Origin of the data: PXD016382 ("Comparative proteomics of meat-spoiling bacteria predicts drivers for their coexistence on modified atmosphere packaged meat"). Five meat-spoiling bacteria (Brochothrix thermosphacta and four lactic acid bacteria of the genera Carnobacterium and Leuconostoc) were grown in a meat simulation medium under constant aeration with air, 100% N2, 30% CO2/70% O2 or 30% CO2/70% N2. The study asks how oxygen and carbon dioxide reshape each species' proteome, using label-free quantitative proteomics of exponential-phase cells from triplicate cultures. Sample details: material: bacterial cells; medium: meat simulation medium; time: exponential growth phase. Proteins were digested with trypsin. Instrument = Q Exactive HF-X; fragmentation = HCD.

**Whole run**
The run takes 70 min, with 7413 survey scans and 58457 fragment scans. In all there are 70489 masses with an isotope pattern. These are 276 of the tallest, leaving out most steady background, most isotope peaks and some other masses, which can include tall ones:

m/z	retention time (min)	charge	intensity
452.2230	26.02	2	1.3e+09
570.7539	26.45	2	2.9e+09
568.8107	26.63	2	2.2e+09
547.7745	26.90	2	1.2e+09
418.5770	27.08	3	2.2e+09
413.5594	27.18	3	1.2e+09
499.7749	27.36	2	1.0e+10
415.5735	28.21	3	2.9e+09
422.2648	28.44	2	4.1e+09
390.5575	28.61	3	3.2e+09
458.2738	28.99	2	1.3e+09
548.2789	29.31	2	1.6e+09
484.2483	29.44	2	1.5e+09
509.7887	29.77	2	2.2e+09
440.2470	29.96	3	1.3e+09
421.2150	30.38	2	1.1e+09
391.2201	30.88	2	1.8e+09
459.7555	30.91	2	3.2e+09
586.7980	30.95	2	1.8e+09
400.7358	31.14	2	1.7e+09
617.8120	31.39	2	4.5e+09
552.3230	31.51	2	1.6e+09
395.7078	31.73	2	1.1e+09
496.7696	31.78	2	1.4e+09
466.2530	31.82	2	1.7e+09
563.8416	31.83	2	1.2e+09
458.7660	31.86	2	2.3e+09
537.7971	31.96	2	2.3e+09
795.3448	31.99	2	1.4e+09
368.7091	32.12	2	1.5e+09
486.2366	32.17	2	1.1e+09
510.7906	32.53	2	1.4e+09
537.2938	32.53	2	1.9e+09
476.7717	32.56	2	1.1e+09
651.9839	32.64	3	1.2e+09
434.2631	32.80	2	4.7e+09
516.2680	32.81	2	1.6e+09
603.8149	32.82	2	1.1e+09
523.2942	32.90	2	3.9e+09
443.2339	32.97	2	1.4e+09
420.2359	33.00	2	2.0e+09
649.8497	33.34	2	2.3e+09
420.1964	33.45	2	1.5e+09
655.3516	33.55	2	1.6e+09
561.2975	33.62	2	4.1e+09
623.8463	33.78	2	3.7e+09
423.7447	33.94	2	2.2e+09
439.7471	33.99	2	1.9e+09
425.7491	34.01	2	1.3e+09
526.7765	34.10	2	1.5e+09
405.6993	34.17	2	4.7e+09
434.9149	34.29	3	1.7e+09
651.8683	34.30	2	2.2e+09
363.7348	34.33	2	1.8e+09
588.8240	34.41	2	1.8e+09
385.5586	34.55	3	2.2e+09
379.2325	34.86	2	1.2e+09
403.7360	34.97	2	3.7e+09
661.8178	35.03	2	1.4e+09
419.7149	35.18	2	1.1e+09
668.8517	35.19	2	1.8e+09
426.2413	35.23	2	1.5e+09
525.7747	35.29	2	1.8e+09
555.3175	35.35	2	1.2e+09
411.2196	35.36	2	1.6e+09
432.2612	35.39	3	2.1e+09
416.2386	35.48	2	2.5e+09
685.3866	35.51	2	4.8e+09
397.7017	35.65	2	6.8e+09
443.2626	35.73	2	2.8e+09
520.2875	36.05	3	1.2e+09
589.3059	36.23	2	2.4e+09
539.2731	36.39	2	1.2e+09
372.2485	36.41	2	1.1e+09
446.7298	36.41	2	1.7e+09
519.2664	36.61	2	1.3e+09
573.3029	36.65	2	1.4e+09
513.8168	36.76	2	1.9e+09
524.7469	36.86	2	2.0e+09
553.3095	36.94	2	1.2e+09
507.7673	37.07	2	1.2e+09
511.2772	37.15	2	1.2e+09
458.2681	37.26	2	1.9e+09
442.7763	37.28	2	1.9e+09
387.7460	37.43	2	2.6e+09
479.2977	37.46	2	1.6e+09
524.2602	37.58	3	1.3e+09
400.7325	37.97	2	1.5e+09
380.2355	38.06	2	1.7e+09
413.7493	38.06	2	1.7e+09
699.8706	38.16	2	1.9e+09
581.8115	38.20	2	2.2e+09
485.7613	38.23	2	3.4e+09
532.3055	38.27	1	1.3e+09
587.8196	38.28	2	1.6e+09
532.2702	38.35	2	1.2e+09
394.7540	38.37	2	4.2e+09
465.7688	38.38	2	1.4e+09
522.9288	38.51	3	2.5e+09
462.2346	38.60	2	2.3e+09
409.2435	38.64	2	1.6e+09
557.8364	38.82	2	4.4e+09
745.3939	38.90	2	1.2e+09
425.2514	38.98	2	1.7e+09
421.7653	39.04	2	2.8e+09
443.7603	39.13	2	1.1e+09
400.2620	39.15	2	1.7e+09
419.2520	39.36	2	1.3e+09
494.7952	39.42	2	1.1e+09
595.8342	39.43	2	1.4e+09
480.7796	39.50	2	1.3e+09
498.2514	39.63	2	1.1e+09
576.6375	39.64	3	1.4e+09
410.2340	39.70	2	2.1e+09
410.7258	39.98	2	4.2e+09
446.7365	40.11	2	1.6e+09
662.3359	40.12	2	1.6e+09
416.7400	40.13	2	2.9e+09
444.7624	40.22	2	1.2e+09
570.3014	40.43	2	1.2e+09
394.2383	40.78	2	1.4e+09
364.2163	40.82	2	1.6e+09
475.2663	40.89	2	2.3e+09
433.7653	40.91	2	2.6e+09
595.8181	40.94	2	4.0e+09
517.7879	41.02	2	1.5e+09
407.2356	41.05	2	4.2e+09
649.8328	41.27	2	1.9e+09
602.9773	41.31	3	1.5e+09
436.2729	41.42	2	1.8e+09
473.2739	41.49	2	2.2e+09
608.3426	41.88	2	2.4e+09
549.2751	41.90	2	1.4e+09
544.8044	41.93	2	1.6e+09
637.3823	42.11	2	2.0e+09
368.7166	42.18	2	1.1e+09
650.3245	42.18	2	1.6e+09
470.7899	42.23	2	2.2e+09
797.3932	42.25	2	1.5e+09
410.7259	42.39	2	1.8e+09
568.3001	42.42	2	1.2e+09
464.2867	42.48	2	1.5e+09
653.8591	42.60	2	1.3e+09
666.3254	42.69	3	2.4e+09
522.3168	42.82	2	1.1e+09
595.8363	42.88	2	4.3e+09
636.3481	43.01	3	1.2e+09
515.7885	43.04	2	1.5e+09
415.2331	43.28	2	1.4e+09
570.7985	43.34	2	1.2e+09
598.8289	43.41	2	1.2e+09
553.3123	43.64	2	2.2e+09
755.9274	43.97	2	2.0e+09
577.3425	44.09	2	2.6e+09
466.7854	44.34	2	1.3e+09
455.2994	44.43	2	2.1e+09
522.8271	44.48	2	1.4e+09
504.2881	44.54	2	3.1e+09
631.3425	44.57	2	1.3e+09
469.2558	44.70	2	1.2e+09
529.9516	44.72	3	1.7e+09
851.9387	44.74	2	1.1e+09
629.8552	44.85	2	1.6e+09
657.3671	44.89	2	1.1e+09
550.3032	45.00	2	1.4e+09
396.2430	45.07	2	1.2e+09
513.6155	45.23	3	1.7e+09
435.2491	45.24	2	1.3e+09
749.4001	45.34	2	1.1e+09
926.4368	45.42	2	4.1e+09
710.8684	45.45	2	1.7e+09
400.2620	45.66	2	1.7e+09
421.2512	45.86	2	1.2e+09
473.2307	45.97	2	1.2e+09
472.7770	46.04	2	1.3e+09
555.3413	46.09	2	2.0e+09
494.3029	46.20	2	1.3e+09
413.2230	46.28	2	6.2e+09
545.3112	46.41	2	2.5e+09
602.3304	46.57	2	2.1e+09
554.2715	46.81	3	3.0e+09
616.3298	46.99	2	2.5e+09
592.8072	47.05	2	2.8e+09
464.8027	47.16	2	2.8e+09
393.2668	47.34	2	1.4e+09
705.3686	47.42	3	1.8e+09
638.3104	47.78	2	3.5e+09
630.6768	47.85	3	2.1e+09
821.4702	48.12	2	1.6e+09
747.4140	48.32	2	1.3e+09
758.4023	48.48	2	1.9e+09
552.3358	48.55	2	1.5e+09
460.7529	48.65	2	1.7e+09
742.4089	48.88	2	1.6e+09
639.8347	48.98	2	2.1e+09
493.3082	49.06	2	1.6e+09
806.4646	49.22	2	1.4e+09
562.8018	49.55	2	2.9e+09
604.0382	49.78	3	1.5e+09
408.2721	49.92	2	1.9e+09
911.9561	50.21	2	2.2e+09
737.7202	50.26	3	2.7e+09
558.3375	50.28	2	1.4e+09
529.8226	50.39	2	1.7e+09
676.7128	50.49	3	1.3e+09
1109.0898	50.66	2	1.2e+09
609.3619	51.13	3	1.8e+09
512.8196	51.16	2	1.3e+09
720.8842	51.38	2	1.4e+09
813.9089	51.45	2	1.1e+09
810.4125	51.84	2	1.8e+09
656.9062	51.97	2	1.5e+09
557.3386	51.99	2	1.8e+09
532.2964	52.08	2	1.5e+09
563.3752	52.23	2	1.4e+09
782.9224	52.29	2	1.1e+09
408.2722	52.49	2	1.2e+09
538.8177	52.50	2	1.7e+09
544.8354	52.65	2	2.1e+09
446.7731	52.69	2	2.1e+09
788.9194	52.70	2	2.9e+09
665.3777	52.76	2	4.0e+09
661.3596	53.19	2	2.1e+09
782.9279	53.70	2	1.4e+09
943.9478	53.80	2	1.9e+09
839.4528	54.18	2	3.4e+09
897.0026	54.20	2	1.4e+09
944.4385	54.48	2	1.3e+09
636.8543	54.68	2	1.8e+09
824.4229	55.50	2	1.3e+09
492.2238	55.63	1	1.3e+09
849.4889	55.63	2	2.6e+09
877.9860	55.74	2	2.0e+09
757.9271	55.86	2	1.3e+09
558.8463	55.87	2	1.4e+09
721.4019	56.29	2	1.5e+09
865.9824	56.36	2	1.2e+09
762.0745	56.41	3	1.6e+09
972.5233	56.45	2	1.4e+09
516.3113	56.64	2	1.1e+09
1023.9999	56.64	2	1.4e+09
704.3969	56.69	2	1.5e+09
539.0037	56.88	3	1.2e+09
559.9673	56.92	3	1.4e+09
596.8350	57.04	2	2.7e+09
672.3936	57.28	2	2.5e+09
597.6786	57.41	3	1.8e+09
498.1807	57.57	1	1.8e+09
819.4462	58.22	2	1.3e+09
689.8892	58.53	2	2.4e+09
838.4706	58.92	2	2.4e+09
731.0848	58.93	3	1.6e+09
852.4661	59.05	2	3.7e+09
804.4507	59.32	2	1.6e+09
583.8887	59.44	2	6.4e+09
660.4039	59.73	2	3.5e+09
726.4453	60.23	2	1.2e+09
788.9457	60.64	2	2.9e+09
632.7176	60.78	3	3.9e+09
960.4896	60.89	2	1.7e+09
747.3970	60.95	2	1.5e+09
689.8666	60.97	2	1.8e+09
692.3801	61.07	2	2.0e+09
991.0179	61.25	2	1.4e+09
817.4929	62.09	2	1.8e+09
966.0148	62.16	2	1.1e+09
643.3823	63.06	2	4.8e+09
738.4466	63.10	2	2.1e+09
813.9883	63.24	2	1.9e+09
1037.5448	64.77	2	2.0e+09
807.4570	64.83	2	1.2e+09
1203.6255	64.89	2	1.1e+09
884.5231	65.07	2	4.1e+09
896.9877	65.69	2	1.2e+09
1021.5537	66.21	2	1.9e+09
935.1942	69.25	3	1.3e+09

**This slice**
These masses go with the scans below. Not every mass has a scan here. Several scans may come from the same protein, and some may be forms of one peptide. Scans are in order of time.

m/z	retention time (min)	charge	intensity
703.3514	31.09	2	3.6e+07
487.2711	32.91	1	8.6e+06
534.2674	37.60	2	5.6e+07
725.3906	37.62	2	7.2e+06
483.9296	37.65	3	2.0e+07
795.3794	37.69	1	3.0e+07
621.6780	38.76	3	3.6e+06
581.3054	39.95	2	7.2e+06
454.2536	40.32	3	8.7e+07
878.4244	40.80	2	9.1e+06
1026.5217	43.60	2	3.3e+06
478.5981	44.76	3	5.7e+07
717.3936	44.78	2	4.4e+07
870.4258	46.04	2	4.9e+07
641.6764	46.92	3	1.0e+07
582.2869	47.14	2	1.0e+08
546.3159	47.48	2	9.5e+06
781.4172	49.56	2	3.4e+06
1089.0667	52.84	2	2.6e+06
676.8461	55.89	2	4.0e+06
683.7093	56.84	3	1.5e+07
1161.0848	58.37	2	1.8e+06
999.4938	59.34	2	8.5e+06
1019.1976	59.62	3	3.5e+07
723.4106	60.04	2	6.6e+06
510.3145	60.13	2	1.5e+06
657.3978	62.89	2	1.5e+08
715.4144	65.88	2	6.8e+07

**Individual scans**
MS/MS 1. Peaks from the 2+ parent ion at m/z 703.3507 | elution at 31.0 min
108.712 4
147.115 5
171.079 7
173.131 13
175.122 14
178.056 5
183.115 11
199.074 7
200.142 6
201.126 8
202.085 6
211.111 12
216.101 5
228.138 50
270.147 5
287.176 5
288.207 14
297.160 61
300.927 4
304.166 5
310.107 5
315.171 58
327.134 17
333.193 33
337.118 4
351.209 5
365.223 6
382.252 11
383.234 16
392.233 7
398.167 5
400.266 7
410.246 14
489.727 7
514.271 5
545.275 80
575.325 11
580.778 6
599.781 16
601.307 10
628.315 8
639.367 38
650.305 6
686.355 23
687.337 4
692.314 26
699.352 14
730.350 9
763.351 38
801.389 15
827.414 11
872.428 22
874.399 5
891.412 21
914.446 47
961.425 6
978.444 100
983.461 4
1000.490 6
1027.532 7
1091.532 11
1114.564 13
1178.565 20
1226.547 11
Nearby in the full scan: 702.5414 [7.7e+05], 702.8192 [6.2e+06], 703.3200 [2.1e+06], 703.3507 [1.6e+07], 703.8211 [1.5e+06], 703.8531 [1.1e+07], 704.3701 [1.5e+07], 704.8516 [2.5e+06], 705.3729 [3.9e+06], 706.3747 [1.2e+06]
Peak annotations: 175.12 y1 +R | 333.19 y3 +GT | 545.28 y5 +PD | 692.31 y6 +M(+15.99) | 763.35 y7 +A | 891.41 y8 +Q | 978.44 y9 +S | 489.73 y9(2+) | 1091.53 y10 +I | 1178.57 y11 +S | 228.14 b2 +LN | 315.17 b3 +S | 628.32 y6-64 | 699.35 y7-64 | 827.41 y8-64 | 914.45 y9-64 | 961.43 y9-17 | 1027.53 y10-64 | 1114.56 y11-64 | 580.78 y11-18(2+) | 211.11 b2-17 | 297.16 b3-18 | 410.25 b4-18 | 200.14 a2 | 287.18 a3 | 173.13 int(SI-28) | 183.12 int(SI-18) | 201.13 int(SI) | 202.09 int(NS) | 216.10 int(SQ)
Rank 1: LNSISQAM(+15.99)PDGTR, 0.99

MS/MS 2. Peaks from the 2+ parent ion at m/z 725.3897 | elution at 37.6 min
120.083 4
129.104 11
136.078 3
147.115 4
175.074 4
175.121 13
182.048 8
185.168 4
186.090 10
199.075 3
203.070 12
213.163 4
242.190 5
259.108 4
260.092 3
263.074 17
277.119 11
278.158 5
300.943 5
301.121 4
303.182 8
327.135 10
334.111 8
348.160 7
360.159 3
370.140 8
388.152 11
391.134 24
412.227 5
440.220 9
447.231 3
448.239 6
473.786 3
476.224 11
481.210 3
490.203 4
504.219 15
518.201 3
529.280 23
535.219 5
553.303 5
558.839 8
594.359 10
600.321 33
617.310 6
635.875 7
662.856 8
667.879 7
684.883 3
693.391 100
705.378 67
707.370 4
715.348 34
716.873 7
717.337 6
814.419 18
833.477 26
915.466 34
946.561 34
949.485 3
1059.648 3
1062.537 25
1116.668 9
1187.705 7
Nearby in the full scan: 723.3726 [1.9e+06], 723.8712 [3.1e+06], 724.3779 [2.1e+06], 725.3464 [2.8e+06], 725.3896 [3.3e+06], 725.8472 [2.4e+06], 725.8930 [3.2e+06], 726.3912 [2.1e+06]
Peak annotations: 175.12 y1 +R | 705.38 y6 | 833.48 y7 +K | 946.56 y8 +L | 473.79 y8(2+) | 1059.65 y9 +I | 1116.67 y10 +G | 558.84 y10(2+) | 1187.71 y11 +A | 594.36 y11(2+) | 667.88 y12(2+) +M(+15.99) | 263.07 b2 +DM(+15.99) | 334.11 b3 +A | 391.13 b4 +G | 504.22 b5 +I | 617.31 b6 +L | 635.88 y12-64(2+) | 199.08 b2-64 | 327.14 b4-64 | 440.22 b5-64 | 553.30 b6-64 | 476.22 a5 | 693.39 precursor-64(2+) | 716.87 precursor-17(2+) | 136.08 immonium Y
Rank 1: DM(+15.99)AGILKPQAAYR, 0.99
Apparently also in the isolation window: SDGQFTVDAPEQR, 2+, precursor 725.35. Ions: 203.07 b2 | 260.09 b3 | 303.18 y2 | 388.15 b4 | 529.28 y4 | 535.22 b5 | 600.32 y5 | 715.35 y6 | 814.42 y7 | 915.47 y8 | 1062.54 y9

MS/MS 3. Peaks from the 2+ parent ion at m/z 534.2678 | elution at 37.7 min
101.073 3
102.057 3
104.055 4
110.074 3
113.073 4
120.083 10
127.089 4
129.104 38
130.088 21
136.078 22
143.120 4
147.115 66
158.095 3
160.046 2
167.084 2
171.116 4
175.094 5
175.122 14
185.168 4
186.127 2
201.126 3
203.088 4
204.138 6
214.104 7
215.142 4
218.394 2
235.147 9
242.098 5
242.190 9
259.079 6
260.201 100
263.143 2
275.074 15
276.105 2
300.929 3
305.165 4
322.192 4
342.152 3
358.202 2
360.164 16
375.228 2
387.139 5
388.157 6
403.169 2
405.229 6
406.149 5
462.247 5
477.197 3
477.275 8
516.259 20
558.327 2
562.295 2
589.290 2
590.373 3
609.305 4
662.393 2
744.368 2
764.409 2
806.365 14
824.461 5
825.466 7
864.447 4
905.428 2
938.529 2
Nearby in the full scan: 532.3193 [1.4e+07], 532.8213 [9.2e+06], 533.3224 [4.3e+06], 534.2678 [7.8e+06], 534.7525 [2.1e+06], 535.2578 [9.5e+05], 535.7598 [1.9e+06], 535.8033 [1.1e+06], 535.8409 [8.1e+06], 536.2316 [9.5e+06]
Peak annotations: -
Rank 1: unassigned

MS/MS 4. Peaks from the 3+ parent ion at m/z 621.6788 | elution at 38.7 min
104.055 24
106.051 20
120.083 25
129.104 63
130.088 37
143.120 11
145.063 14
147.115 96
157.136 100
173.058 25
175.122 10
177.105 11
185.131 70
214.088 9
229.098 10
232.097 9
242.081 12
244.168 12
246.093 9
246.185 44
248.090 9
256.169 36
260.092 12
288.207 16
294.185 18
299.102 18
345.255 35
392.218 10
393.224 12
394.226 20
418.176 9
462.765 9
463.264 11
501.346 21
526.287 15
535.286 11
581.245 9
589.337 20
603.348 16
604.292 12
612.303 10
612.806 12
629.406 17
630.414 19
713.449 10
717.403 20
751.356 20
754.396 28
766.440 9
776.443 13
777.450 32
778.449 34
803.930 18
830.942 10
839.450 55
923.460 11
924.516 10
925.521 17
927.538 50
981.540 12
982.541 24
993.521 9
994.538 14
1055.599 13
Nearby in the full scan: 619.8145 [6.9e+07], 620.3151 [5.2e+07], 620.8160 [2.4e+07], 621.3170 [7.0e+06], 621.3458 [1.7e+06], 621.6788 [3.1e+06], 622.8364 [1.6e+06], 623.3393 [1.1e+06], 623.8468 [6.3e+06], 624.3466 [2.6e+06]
Peak annotations: 175.12 y1 +R | 288.21 y2 +I | 589.34 y5 +TAE | 717.40 y6 +Q | 927.54 y8 +PL | 1055.60 y9 +Q | 754.40 y13(2+) | 803.93 y14(2+) +V | 839.45 y15(2+) +A | 185.13 b2 +AL | 256.17 b3 +A | 830.94 y15-17(2+) | 157.14 a2
Rank 1: ALAVNNSHQPLQTAEIR as its M+1 isotope, 0.99

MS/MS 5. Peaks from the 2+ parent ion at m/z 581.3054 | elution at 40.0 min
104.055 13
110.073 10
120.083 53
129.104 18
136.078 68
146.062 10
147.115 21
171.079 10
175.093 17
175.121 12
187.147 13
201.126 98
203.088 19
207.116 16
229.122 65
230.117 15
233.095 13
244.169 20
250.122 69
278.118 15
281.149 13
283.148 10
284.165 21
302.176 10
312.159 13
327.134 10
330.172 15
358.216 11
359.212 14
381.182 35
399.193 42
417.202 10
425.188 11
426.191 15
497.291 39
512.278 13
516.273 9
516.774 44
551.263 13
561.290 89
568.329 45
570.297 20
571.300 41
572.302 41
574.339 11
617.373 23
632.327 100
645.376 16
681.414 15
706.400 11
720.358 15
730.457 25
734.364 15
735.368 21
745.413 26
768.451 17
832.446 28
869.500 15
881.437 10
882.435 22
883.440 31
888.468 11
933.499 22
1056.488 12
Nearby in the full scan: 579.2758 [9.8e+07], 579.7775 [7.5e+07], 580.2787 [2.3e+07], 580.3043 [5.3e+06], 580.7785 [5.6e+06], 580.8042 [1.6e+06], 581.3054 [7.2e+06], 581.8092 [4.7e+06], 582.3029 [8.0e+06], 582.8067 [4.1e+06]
Peak annotations: 175.12 y1 +R | 561.29 y5 | 281.15 y5(2+) | 632.33 y6 +A | 745.41 y7 +I | 832.45 y8 +S | 933.50 y9 +T | 229.12 b2 +DI | 330.17 b3 +T | 417.20 b4 +S | 497.29 y5-64 | 568.33 y6-64 | 681.41 y7-64 | 768.45 y8-64 | 869.50 y9-64 | 312.16 b3-18 | 399.19 b4-18 | 512.28 b5-18 | 201.13 a2 | 302.18 a3 | 572.30 precursor-18(2+) | 104.06 immonium M
Rank 1: DITSIAPAM(+15.99)AR, 0.90

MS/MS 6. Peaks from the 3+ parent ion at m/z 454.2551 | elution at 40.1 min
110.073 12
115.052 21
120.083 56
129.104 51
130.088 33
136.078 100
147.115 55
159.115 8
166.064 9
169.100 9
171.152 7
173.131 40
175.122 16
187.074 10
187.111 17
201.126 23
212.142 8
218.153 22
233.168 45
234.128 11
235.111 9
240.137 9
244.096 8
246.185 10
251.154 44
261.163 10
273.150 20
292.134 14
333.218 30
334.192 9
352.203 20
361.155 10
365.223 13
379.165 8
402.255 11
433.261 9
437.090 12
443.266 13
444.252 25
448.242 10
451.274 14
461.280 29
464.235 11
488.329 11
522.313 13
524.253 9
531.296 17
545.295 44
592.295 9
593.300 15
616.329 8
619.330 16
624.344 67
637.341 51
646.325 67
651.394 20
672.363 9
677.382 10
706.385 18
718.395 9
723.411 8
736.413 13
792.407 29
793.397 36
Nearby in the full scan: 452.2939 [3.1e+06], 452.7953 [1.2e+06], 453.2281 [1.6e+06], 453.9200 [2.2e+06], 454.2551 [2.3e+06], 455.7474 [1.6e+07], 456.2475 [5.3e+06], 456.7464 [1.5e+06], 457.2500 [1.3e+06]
Peak annotations: 147.12 y1 +K | 246.19 y2 +V | 333.22 y3 +S | 461.28 y4 +Q | 624.34 y5 +Y | 723.41 y6 +V | 251.15 b2 +IH | 352.20 b3 +T | 451.27 b4 +V | 522.31 b5 +A | 637.34 b6 +D | 736.41 b7 +V | 129.10 y1-18 | 130.09 y1-17 | 443.27 y4-18 | 444.25 y4-17 | 706.39 y6-17 | 334.19 b3-18 | 433.26 b4-18 | 619.33 b6-18 | 718.40 b7-18 | 448.24 precursor-17(3+) | 159.12 int(SV-28) | 169.10 int(SV-18) | 173.13 int(TV-28) | 187.07 int(AD) | 187.11 int(SV) | 201.13 int(TV) | 292.13 int(YQ) | 361.16 int(YQS-18) | 379.17 int(YQS) | 110.07 immonium H | 136.08 immonium Y
Rank 1: IHTVADVYQSVK as its M+1 isotope, 0.90

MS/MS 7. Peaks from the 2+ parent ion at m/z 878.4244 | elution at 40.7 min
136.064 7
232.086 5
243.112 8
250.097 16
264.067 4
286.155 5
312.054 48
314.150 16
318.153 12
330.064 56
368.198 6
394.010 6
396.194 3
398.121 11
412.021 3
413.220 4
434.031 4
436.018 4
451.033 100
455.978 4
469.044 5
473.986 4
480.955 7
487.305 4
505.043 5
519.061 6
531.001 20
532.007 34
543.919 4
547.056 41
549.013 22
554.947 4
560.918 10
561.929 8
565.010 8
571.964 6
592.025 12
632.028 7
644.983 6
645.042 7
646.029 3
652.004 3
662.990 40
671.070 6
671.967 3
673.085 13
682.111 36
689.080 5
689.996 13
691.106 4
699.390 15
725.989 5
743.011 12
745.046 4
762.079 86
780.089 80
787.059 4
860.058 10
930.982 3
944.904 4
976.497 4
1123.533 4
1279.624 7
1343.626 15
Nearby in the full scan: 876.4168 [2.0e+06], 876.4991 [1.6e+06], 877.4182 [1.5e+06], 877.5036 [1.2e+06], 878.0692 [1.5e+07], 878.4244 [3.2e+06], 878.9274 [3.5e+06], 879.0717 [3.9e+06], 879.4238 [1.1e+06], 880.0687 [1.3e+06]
Peak annotations: 487.31 y4 | 699.39 y6 +PD | 976.50 y8 +NY | 1123.53 y9 +M(+15.99) | 1343.63 y11 +GY | 243.11 b3 +GAN | 314.15 b4 +A | 413.22 b5 +V | 1279.62 y11-64 | 396.19 b5-17 | 286.16 a4
Rank 1: GANAVGYM(+15.99)NYPDNVVR, 0.90

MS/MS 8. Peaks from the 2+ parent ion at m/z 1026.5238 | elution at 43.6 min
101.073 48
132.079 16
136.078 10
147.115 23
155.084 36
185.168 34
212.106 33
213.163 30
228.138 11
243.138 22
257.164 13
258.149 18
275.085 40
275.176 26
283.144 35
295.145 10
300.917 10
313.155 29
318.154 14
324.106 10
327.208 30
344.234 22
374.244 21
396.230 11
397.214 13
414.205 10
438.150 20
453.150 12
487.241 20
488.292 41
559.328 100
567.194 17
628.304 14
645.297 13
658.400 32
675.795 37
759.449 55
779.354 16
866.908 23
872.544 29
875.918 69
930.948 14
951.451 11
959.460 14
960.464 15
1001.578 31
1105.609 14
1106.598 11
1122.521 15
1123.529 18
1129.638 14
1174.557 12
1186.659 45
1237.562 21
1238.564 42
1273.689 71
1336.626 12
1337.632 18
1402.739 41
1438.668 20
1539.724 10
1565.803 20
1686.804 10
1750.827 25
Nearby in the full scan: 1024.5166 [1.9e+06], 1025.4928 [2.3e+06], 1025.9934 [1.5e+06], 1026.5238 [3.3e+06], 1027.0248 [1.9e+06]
Peak annotations: 147.12 y1 +K | 275.18 y2 +Q | 374.24 y3 +V | 488.29 y4 +N | 559.33 y5 +A | 658.40 y6 +V | 759.45 y7 +T | 1001.58 y9 +EL | 1129.64 y10 +Q | 1186.66 y11 +G | 1273.69 y12 +S | 1402.74 y13 +E | 1565.80 y14 +Y | 213.16 b2 +VI | 327.21 b3 +N | 487.24 b4 +C(+57.02) | 779.35 b6 +YE | 257.16 y2-18 | 258.15 y2-17 | 185.17 a2 | 228.14 int(IN) | 243.14 int(EL) | 275.09 int(NC(+57.02)) | 324.11 int(C(+57.02)Y) | 438.15 int(NC(+57.02)Y) | 453.15 int(C(+57.02)YE) | 567.19 int(NC(+57.02)YE) | 101.07 immonium Q | 136.08 immonium Y
Rank 1: VINC(+57.02)YESGQELTVANVQK, 0.99
Apparently also in the isolation window: ATQPNTTVDYSNLTM(+15.99)SYK, 2+, precursor 1025.49. Ions: 397.21 y3 | 645.30 y5 | 959.46 y8 | 1237.56 y10 | 1336.63 y11

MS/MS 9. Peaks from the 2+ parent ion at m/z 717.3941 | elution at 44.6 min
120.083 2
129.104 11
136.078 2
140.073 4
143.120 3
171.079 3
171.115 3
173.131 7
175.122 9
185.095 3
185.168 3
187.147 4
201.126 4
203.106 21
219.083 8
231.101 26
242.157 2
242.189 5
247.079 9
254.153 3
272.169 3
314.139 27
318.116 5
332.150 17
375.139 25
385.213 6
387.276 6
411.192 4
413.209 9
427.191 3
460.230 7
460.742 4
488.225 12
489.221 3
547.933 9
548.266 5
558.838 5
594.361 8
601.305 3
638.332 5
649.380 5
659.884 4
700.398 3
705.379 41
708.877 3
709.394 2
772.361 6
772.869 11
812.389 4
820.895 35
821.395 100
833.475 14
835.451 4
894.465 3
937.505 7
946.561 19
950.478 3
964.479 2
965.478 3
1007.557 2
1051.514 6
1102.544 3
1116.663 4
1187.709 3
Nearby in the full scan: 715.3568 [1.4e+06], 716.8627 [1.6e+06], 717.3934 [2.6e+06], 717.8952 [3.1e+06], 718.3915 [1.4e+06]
Against scan 2, the neutral mass is about 15.99 Da lighter. The peaks in common include that scan's y1, y6, y7, y8, y10, y10(2+), y11 and y11(2+). Moved by the same mass: that scan's b2 to 247.08, b3 to 318.12, b4 to 375.14, b5 to 488.23, b6 to 601.31.
Peak annotations: 175.12 y1 +R | 705.38 y6 | 833.48 y7 +K | 946.56 y8 +L | 1116.66 y10 +GI | 558.84 y10(2+) | 1187.71 y11 +A | 594.36 y11(2+) | 659.88 y12(2+) +M | 247.08 b2 +DM | 318.12 b3 +A | 375.14 b4 +G | 488.23 b5 +I | 601.31 b6 +L | 1007.56 b10-18 | 219.08 a2 | 460.23 a5 | 708.88 precursor-17(2+) | 136.08 immonium Y
Rank 1: DMAGILKPQAAYR, 0.99

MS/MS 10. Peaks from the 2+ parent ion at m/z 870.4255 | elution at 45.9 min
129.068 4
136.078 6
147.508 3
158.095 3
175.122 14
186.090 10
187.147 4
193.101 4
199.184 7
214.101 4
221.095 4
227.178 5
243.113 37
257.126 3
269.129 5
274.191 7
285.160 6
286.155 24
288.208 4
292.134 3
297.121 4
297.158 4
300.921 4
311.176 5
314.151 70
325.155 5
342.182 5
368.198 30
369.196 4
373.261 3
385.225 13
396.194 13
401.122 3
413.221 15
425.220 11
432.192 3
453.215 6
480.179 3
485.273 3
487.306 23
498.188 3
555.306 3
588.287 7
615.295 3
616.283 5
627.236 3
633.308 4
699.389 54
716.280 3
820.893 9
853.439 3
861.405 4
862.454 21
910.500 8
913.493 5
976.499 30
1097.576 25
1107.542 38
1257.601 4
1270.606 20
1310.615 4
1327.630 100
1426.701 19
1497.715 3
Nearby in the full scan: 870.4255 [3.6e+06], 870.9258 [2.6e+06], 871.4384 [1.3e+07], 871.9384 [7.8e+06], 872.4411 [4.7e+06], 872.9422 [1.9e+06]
Relative to scan 7, this peptide measures about 16.00 Da lighter. The peaks in common include scan 7's b3, b4, b5, y4, y6 and y8. Moved by the same mass: scan 7's y9 to 1107.54, y11 to 1327.63.
Peak annotations: 175.12 y1 +R | 274.19 y2 +V | 373.26 y3 +V | 487.31 y4 +N | 699.39 y6 +PD | 862.45 y7 +Y | 976.50 y8 +N | 1107.54 y9 +M | 1270.61 y10 +Y | 1327.63 y11 +G | 1426.70 y12 +V | 129.07 b2 +GA | 243.11 b3 +N | 314.15 b4 +A | 413.22 b5 +V | 633.31 b7 +GY | 158.10 y1-17 | 1310.62 y11-17 | 297.12 b4-17 | 396.19 b5-17 | 453.22 b6-17 | 615.30 b7-18 | 616.28 b7-17 | 286.16 a4 | 385.23 a5 | 186.09 int(AN) | 193.10 int(GY-28) | 221.10 int(GY) | 257.13 int(ANA) | 285.16 int(NAV) | 342.18 int(NAVG) | 136.08 immonium Y
Rank 1: GANAVGYMNYPDNVVR, 0.99

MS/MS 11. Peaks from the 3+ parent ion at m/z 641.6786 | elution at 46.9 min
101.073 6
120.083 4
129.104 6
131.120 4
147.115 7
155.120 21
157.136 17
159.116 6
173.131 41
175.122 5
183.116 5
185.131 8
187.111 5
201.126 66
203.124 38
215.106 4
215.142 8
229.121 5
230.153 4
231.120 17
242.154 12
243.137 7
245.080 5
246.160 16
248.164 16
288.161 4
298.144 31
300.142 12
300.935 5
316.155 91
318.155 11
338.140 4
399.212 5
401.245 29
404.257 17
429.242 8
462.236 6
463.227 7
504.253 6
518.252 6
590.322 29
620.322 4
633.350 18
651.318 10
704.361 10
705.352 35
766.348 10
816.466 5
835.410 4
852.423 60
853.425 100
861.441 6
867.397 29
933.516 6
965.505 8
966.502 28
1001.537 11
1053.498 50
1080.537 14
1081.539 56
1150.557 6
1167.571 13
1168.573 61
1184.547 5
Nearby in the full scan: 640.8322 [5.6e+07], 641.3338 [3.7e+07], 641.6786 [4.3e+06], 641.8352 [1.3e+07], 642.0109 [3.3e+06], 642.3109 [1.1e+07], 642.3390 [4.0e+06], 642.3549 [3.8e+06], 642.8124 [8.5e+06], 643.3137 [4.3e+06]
Peak annotations: 175.12 y1 +R | 246.16 y2 +A | 462.24 y4 +TD | 704.36 y6 +LE | 1001.54 y9 +PSL | 620.32 y11(2+) +HT | 185.13 b2 +AL | 861.44 y15-17(2+) | 157.14 a2 | 101.07 immonium Q
Rank 1: ALQEIEHTPSLLETDAR, 0.90
Apparently also in the isolation window: ISDIFDGEGVTK, 2+, precursor 640.83. Ions: 147.12 y1 | 201.13 b2 | 248.16 y2 | 316.16 b3 | 404.26 y4 | 429.24 b4 | 590.32 y6 | 705.35 y7 | 852.42 y8 | 965.51 y9 | 1080.54 y10 | 1167.57 y11

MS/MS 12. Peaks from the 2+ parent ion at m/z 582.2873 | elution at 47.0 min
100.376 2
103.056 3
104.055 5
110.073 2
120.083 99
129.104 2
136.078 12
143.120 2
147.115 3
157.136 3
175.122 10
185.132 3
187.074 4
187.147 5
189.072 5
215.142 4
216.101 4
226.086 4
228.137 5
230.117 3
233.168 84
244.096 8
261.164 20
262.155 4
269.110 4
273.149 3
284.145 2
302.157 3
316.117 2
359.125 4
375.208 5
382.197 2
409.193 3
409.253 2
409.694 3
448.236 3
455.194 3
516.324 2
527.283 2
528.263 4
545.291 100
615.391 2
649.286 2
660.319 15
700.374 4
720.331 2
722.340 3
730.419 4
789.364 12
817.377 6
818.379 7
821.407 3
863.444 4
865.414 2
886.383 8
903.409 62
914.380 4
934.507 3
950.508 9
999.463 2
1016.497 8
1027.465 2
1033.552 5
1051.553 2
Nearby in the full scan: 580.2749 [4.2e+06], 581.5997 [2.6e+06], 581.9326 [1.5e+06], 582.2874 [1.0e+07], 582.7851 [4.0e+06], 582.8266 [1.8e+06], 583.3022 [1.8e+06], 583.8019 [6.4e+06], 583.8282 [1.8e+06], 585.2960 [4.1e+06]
Peak annotations: 175.12 y1 +R | 262.16 y2 +S | 448.24 y3 +W | 545.29 y4 +P | 273.15 y4(2+) | 660.32 y5 +D | 789.36 y6 +E | 903.41 y7 +N | 1016.50 y8 +L | 261.16 b2 +FL | 375.21 b3 +N | 527.28 y4-18 | 528.26 y4-17 | 886.38 y7-17 | 999.46 y8-17 | 233.17 a2 | 216.10 int(NE-28) | 226.09 int(NE-18) | 228.14 int(LN) | 244.10 int(NE) | 284.15 int(PW) | 359.13 int(NED) | 120.08 immonium F
Rank 1: FLNEDPWSR, 0.99

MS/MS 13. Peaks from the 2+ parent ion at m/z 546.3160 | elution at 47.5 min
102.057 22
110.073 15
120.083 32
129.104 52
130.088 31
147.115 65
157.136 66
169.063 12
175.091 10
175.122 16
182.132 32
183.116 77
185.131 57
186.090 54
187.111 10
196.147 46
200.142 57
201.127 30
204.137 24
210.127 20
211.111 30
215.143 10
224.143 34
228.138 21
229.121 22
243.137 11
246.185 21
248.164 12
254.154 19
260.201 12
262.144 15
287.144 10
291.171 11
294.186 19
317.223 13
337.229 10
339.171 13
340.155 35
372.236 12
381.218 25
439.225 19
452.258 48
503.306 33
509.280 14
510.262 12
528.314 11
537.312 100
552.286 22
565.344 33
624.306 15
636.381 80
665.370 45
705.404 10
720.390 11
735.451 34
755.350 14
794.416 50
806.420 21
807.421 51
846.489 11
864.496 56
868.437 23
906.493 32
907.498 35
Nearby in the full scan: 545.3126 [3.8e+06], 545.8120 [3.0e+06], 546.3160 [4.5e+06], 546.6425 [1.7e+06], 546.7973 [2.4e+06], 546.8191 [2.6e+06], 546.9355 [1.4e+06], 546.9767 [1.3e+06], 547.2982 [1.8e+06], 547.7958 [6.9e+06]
Peak annotations: 147.12 y1 +K | 294.19 y2 +F | 381.22 y3 +S | 452.26 y4 +A | 565.34 y5 +I | 636.38 y6 +A | 735.45 y7 +V | 864.50 y8 +E | 228.14 b2 +QV | 129.10 y1-18 | 130.09 y1-17 | 846.49 y8-18 | 210.13 b2-18 | 211.11 b2-17 | 339.17 b3-18 | 340.16 b3-17 | 439.23 b4-17 | 509.28 b5-18 | 510.26 b5-17 | 200.14 a2 | 537.31 precursor-18(2+) | 102.06 immonium E | 120.08 immonium F
Rank 1: QVEVAIASFK, 0.99

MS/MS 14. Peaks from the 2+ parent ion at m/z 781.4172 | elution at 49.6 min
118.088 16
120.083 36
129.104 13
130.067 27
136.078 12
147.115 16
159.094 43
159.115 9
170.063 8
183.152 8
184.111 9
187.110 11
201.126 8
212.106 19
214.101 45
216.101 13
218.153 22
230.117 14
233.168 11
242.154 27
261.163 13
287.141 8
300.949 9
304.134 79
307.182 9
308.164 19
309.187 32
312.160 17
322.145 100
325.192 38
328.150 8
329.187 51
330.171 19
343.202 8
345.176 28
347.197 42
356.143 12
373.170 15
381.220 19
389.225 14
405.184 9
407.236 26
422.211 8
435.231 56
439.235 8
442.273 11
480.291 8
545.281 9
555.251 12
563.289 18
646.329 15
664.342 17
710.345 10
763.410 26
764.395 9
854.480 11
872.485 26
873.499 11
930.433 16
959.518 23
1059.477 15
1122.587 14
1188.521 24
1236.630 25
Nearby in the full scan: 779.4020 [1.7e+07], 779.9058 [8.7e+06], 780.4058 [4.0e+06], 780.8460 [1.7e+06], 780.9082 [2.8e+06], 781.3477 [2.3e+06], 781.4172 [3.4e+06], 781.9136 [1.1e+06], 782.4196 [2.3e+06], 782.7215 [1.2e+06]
Peak annotations: -
Rank 1: no peptide assigned

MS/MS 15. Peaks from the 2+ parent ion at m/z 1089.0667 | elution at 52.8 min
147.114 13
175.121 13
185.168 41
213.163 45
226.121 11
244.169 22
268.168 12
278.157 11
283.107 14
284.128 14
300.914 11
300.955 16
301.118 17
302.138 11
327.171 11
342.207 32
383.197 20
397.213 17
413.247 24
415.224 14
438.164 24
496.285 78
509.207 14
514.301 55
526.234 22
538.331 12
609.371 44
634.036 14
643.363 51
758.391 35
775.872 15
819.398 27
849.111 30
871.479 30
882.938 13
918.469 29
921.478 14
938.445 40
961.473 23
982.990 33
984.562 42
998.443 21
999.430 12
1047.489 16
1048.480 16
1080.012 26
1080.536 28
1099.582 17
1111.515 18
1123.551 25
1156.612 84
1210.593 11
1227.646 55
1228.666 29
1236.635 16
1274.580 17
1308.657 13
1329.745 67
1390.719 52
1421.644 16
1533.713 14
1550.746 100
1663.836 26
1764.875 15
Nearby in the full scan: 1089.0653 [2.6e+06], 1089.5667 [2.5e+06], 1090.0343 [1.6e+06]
Peak annotations: 147.11 y1 +K | 244.17 y2 +P | 643.36 y5 +ENR | 758.39 y6 +D | 871.48 y7 +L | 984.56 y8 +I | 1099.58 y9 +D | 1156.61 y10 +G | 1227.65 y11 +A | 1390.72 y12 +Y | 1550.75 y13 +C(+57.02) | 775.87 y13(2+) | 1663.84 y14 +I | 1764.88 y15 +T | 882.94 y15(2+) | 918.47 y16(2+) +A | 982.99 y17(2+) +E | 213.16 b2 +IV | 342.21 b3 +E | 413.25 b4 +A | 514.30 b5 +T | 1533.71 y13-17 | 496.29 b5-18 | 609.37 b6-18 | 185.17 a2 | 1080.54 precursor-17(2+) | 284.13 int(EAT-18) | 302.14 int(EAT) | 415.22 int(EATI)
Rank 1: IVEATIC(+57.02)YAGDILDENRPK, 0.99

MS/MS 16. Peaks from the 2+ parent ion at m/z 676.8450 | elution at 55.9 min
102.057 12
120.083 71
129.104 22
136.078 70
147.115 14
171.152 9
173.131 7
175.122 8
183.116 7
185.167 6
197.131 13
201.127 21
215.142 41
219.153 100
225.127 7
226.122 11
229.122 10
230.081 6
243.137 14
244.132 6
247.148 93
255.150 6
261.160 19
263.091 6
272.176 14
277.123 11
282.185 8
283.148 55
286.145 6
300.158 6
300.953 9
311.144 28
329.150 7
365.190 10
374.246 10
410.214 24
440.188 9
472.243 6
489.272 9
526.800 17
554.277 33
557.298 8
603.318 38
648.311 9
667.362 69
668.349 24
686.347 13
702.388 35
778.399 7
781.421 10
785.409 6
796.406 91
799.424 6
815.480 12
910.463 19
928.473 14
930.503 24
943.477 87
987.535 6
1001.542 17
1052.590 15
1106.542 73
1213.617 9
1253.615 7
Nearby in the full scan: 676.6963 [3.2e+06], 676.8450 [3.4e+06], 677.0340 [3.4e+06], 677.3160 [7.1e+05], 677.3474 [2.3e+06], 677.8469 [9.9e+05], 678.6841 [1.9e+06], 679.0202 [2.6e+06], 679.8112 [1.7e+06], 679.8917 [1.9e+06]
Peak annotations: 175.12 y1 +R | 272.18 y2 +P | 554.28 y5 +N(-17.03)GQ | 667.36 y6 +L | 796.41 y7 +E | 943.48 y8 +F | 472.24 y8(2+) | 1106.54 y9 +Y | 1253.62 y10 +F | 247.15 b2 +VF | 410.21 b3 +Y | 255.15 y2-17 | 778.40 y7-18 | 219.15 a2 | 215.14 int(EL-28) | 225.13 int(EL-18) | 226.12 int(QP) | 243.14 int(EL) | 277.12 int(FE) | 283.15 int(FY-28) | 311.14 int(FY) | 440.19 int(YFE) | 102.06 immonium E | 120.08 immonium F | 136.08 immonium Y
Rank 1: VFYFELN(-17.03)GQPR, 0.50; or VFYFELNGQ(-17.03)PR, 0.20; or something else, 0.30

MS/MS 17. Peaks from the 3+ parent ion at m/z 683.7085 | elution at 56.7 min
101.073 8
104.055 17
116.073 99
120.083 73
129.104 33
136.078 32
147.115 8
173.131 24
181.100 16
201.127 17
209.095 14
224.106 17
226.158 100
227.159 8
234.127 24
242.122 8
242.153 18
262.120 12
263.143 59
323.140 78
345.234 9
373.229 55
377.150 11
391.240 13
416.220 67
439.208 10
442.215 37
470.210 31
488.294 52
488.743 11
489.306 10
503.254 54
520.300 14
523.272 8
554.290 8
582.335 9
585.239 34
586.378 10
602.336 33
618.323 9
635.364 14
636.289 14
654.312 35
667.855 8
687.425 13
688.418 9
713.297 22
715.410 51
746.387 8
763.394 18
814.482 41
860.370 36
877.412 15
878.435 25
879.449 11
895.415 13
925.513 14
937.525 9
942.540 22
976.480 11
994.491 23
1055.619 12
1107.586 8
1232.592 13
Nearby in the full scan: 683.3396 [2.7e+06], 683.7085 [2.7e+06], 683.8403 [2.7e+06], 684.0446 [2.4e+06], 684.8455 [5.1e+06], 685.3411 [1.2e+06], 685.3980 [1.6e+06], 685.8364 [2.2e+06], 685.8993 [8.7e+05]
Peak annotations: 147.12 y1 +K | 416.22 y4 +PGD | 503.25 y5 +S | 715.41 y7 +LV | 814.48 y8 +V | 942.54 y9 +Q | 1055.62 y10 +L | 523.27 b6 | 654.31 b7 +M | 895.42 b10 +PGS | 994.49 b11 +V | 1107.59 b12 +L | 554.29 b12(2+) | 618.32 b13(2+) +Q | 667.86 b14(2+) +V | 129.10 y1-18 | 925.51 y9-17 | 877.41 b10-18 | 439.21 b10-18(2+) | 976.48 b11-18 | 488.74 b11-18(2+) | 582.34 int(PGSVLQ) | 101.07 immonium Q | 104.06 immonium M
Rank 1: GHVGATMPGSVLQVLVSPGDK, 0.99

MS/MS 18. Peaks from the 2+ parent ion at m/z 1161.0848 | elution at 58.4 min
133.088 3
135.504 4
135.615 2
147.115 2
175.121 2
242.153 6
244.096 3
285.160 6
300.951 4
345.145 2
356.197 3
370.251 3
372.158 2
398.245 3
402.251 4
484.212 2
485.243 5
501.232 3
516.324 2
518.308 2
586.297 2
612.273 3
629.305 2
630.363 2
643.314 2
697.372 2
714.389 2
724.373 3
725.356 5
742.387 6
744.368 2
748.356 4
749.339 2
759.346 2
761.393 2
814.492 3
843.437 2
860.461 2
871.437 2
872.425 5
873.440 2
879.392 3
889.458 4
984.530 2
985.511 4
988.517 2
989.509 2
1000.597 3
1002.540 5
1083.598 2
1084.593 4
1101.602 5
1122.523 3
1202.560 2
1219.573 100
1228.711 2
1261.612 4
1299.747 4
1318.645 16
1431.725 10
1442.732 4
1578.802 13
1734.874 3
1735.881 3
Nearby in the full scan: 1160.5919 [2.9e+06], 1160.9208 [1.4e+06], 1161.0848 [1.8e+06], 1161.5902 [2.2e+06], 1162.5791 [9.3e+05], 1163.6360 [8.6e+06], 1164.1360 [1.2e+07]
Peak annotations: -
Rank 1: unassigned

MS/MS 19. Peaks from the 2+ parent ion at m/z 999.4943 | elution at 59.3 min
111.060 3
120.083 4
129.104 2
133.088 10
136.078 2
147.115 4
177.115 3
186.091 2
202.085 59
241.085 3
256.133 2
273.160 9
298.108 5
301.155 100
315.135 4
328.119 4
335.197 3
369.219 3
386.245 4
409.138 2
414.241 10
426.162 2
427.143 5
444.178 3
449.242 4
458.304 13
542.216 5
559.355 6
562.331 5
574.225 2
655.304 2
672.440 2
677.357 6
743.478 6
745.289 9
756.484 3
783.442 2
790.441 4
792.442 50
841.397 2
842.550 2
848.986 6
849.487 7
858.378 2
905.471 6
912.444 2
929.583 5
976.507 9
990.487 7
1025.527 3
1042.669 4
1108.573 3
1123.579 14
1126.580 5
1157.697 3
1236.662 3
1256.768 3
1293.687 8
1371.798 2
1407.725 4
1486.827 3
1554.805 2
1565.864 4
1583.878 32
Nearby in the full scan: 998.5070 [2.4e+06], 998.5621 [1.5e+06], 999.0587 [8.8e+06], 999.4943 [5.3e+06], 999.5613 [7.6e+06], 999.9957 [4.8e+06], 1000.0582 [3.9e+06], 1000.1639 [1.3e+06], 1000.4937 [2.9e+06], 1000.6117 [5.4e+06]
Peak annotations: -
Rank 1: no peptide assigned

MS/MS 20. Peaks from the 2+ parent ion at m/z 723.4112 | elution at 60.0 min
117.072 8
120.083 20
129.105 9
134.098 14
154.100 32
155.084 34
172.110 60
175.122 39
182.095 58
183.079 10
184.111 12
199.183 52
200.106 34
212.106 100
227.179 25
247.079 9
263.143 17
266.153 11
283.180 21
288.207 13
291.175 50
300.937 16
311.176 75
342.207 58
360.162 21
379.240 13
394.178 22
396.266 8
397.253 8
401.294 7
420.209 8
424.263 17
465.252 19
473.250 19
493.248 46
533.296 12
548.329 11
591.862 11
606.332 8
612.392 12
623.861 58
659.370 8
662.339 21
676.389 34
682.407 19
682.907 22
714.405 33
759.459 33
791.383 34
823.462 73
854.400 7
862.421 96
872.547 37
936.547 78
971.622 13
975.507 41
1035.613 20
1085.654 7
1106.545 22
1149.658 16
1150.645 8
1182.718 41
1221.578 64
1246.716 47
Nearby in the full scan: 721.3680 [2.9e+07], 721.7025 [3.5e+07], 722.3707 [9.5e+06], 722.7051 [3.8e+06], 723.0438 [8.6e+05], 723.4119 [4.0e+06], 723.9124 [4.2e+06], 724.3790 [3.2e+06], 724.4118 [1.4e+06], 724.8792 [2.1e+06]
Peak annotations: 175.12 y1 +R | 288.21 y2 +L | 401.29 y3 +L | 548.33 y4 +M(+15.99) | 676.39 y5 +Q | 823.46 y6 +F | 936.55 y7 +L | 1035.61 y8 +V | 1149.66 y9 +N | 1246.72 y10 +P | 623.86 y10(2+) | 200.11 b2 +QA | 612.39 y5-64 | 759.46 y6-64 | 872.55 y7-64 | 971.62 y8-64 | 1182.72 y10-64 | 591.86 y10-64(2+) | 182.10 b2-18 | 183.08 b2-17 | 394.18 b4-17 | 493.25 b5-17 | 606.33 b6-17 | 172.11 a2 | 714.41 precursor-18(2+) | 311.18 int(PNV) | 424.26 int(PNVL) | 120.08 immonium F
Rank 1: QAPNVLFQM(+15.99)LLR, 0.99
Apparently also in the isolation window: ILDMLAEELNMR, 2+, precursor 724.38. Ions: 227.18 b2 | 342.21 b3 | 420.21 y3 | 473.25 b4 | 533.30 y4 | 662.34 y5 | 791.38 y6 | 862.42 y7 | 975.51 y8 | 1106.55 y9 | 1221.58 y10

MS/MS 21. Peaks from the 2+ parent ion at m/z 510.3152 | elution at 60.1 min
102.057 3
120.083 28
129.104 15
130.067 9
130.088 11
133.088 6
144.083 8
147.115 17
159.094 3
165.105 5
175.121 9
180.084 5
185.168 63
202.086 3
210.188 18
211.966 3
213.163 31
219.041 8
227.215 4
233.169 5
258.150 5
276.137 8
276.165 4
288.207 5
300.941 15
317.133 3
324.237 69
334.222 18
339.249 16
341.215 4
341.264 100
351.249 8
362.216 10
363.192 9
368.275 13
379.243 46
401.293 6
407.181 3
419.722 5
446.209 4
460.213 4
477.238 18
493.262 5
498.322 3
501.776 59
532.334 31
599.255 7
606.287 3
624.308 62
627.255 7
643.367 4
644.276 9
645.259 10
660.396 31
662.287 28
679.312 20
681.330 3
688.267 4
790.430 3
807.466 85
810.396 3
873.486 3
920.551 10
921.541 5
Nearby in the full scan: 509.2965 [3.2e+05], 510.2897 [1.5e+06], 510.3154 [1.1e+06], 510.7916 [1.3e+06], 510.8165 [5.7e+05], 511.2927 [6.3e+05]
Relative to scan 20, this peptide measures about 426.19 Da lighter. Shared peaks include that scan's y1, y2 and y3.
Peak annotations: 175.12 y1 +R | 288.21 y2 +L | 401.29 y3 +L | 532.33 y4 +M | 660.40 y5 +Q | 807.47 y6 +F | 920.55 y7 +L | 213.16 b2 +VL | 643.37 y5-17 | 185.17 a2 | 407.18 int(FQM) | 120.08 immonium F
Rank 1: VLFQMLLR, 0.99

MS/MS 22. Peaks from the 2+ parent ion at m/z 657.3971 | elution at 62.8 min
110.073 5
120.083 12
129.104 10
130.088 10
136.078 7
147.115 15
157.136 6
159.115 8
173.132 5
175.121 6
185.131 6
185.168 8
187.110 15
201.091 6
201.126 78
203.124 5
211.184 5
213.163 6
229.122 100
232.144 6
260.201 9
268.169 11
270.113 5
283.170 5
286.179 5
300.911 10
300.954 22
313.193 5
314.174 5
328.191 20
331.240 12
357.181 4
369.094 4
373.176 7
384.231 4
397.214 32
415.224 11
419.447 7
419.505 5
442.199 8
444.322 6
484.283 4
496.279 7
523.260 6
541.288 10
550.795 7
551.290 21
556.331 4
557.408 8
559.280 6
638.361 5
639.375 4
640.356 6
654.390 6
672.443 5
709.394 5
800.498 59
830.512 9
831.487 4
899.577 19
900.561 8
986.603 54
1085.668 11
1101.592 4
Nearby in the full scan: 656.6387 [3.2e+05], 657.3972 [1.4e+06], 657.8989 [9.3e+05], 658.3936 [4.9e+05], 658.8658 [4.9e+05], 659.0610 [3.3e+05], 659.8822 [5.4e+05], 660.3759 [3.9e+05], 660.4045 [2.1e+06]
Peak annotations: 147.12 y1 +K | 260.20 y2 +I | 331.24 y3 +A | 444.32 y4 +L | 557.41 y5 +I | 672.44 y6 +D | 800.50 y8 +GA | 899.58 y9 +V | 986.60 y10 +S | 1085.67 y11 +V | 229.12 b2 +DL | 328.19 b3 +V | 415.22 b4 +S | 129.10 y1-18 | 130.09 y1-17 | 397.21 b4-18 | 496.28 b5-18 | 201.13 a2 | 157.14 int(LA-28) | 159.12 int(VS-28) | 185.13 int(LA) | 185.17 int(LV-28) | 187.11 int(VS) | 213.16 int(LV) | 268.17 int(VSV-18) | 286.18 int(VSV) | 357.18 int(GADI)
Rank 1: DLVSVGADILAIK, 0.99

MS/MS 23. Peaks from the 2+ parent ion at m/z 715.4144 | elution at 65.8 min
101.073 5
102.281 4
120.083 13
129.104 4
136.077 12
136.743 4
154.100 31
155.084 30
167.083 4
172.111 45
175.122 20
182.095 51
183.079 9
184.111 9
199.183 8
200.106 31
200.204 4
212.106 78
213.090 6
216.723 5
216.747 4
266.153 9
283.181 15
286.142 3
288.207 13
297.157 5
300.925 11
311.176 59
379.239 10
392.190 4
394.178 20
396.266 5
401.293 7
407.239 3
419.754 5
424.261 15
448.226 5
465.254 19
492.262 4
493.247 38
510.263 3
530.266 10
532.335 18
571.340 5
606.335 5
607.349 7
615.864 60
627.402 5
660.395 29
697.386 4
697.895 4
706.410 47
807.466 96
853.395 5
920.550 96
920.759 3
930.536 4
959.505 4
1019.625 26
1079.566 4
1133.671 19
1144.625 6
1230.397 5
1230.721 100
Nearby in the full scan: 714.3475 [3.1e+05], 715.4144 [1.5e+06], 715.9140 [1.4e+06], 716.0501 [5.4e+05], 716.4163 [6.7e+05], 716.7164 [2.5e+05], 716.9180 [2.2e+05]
Against scan 20, the neutral mass is about 15.99 Da lighter. Recurring here: scan 20's b2, y1, y2 and y3. Moved by the same mass: scan 20's y4 to 532.34, y5 to 660.40, y6 to 807.47, y7 to 920.55, y8 to 1019.63.
Peak annotations: 175.12 y1 +R | 288.21 y2 +L | 401.29 y3 +L | 532.34 y4 +M | 660.40 y5 +Q | 807.47 y6 +F | 920.55 y7 +L | 1019.63 y8 +V | 1133.67 y9 +N | 1230.72 y10 +P | 615.86 y10(2+) | 200.11 b2 +QA | 297.16 b3 +P | 607.35 y10-17(2+) | 182.10 b2-18 | 183.08 b2-17 | 394.18 b4-17 | 492.26 b5-18 | 493.25 b5-17 | 606.34 b6-17 | 101.07 a1 | 172.11 a2 | 706.41 precursor-18(2+) | 184.11 int(PN-28) | 212.11 int(PN) | 311.18 int(PNV) | 424.26 int(PNVL) | 120.08 immonium F
Rank 1: QAPNVLFQMLLR, 0.99

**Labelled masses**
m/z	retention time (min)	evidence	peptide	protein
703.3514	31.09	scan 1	LNSISQAM(+15.99)PDGTR	Pyruvate carboxylase (A0A1D2LTM3)
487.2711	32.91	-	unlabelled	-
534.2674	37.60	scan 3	unlabelled	-
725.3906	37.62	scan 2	DM(+15.99)AGILKPQAAYR	Pyruvate carboxylase (A0A1D2LTM3)
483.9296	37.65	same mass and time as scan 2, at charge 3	DM(+15.99)AGILKPQAAYR	Pyruvate carboxylase (A0A1D2LTM3)
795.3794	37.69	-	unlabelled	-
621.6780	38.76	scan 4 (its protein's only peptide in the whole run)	ALAVNNSHQPLQTAEIR as its M+1 isotope	Uncharacterized protein (A0A2X0QX49) (rests on one peptide)
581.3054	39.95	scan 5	DITSIAPAM(+15.99)AR	Pyruvate carboxylase (A0A1D2LTM3)
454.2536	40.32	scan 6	IHTVADVYQSVK as its M+1 isotope	hemN
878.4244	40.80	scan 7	GANAVGYM(+15.99)NYPDNVVR	Pyruvate carboxylase (A0A1D2LTM3)
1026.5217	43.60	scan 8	VINC(+57.02)YESGQELTVANVQK	DUF1385 domain-containing protein (A0A2X0RZM5)
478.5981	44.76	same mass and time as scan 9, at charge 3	DMAGILKPQAAYR	Pyruvate carboxylase (A0A1D2LTM3)
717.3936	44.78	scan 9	DMAGILKPQAAYR	Pyruvate carboxylase (A0A1D2LTM3)
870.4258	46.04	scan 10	GANAVGYMNYPDNVVR	Pyruvate carboxylase (A0A1D2LTM3)
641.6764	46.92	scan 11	ALQEIEHTPSLLETDAR	DUF1385 domain-containing protein (A0A2X0RZM5)
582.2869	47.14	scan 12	FLNEDPWSR	Pyruvate carboxylase (A0A1D2LTM3)
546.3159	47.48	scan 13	QVEVAIASFK	DUF1385 domain-containing protein (A0A2X0RZM5)
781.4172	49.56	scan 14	unlabelled	-
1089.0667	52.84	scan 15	IVEATIC(+57.02)YAGDILDENRPK	Pyruvate carboxylase (A0A1D2LTM3)
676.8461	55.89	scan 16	VFYFELN(-17.03)GQPR (uncertain)	Pyruvate carboxylase (A0A1D2LTM3), if the peptide is right
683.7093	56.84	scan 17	GHVGATMPGSVLQVLVSPGDK	Pyruvate carboxylase (A0A1D2LTM3)
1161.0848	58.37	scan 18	unlabelled	-
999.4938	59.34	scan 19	unlabelled	-
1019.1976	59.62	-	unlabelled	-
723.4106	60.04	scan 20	QAPNVLFQM(+15.99)LLR	Pyruvate carboxylase (A0A1D2LTM3)
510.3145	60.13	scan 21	VLFQMLLR	Pyruvate carboxylase (A0A1D2LTM3)
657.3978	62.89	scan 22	DLVSVGADILAIK	Pyruvate carboxylase (A0A1D2LTM3)
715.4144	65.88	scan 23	QAPNVLFQMLLR	Pyruvate carboxylase (A0A1D2LTM3)

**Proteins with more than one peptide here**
- Scans 1, 2, 5, 7, 9, 10, 12, 15, 17, 20, 21, 22 and 23: 10 peptides of Pyruvate carboxylase (CNY62_02285, A0A1D2LTM3). These scans cover residues 555-565, 587-595, 602-629, 668-686, 698-723, 1028-1040 and 1076-1096 of its 1144 residues. Scan 16 may belong here too.
- Scans 8, 11 and 13: 3 peptides of DUF1385 domain-containing protein (BTBSAS_100038, A0A2X0RZM5). These scans cover residues 179-196 and 284-310 of its 325 residues.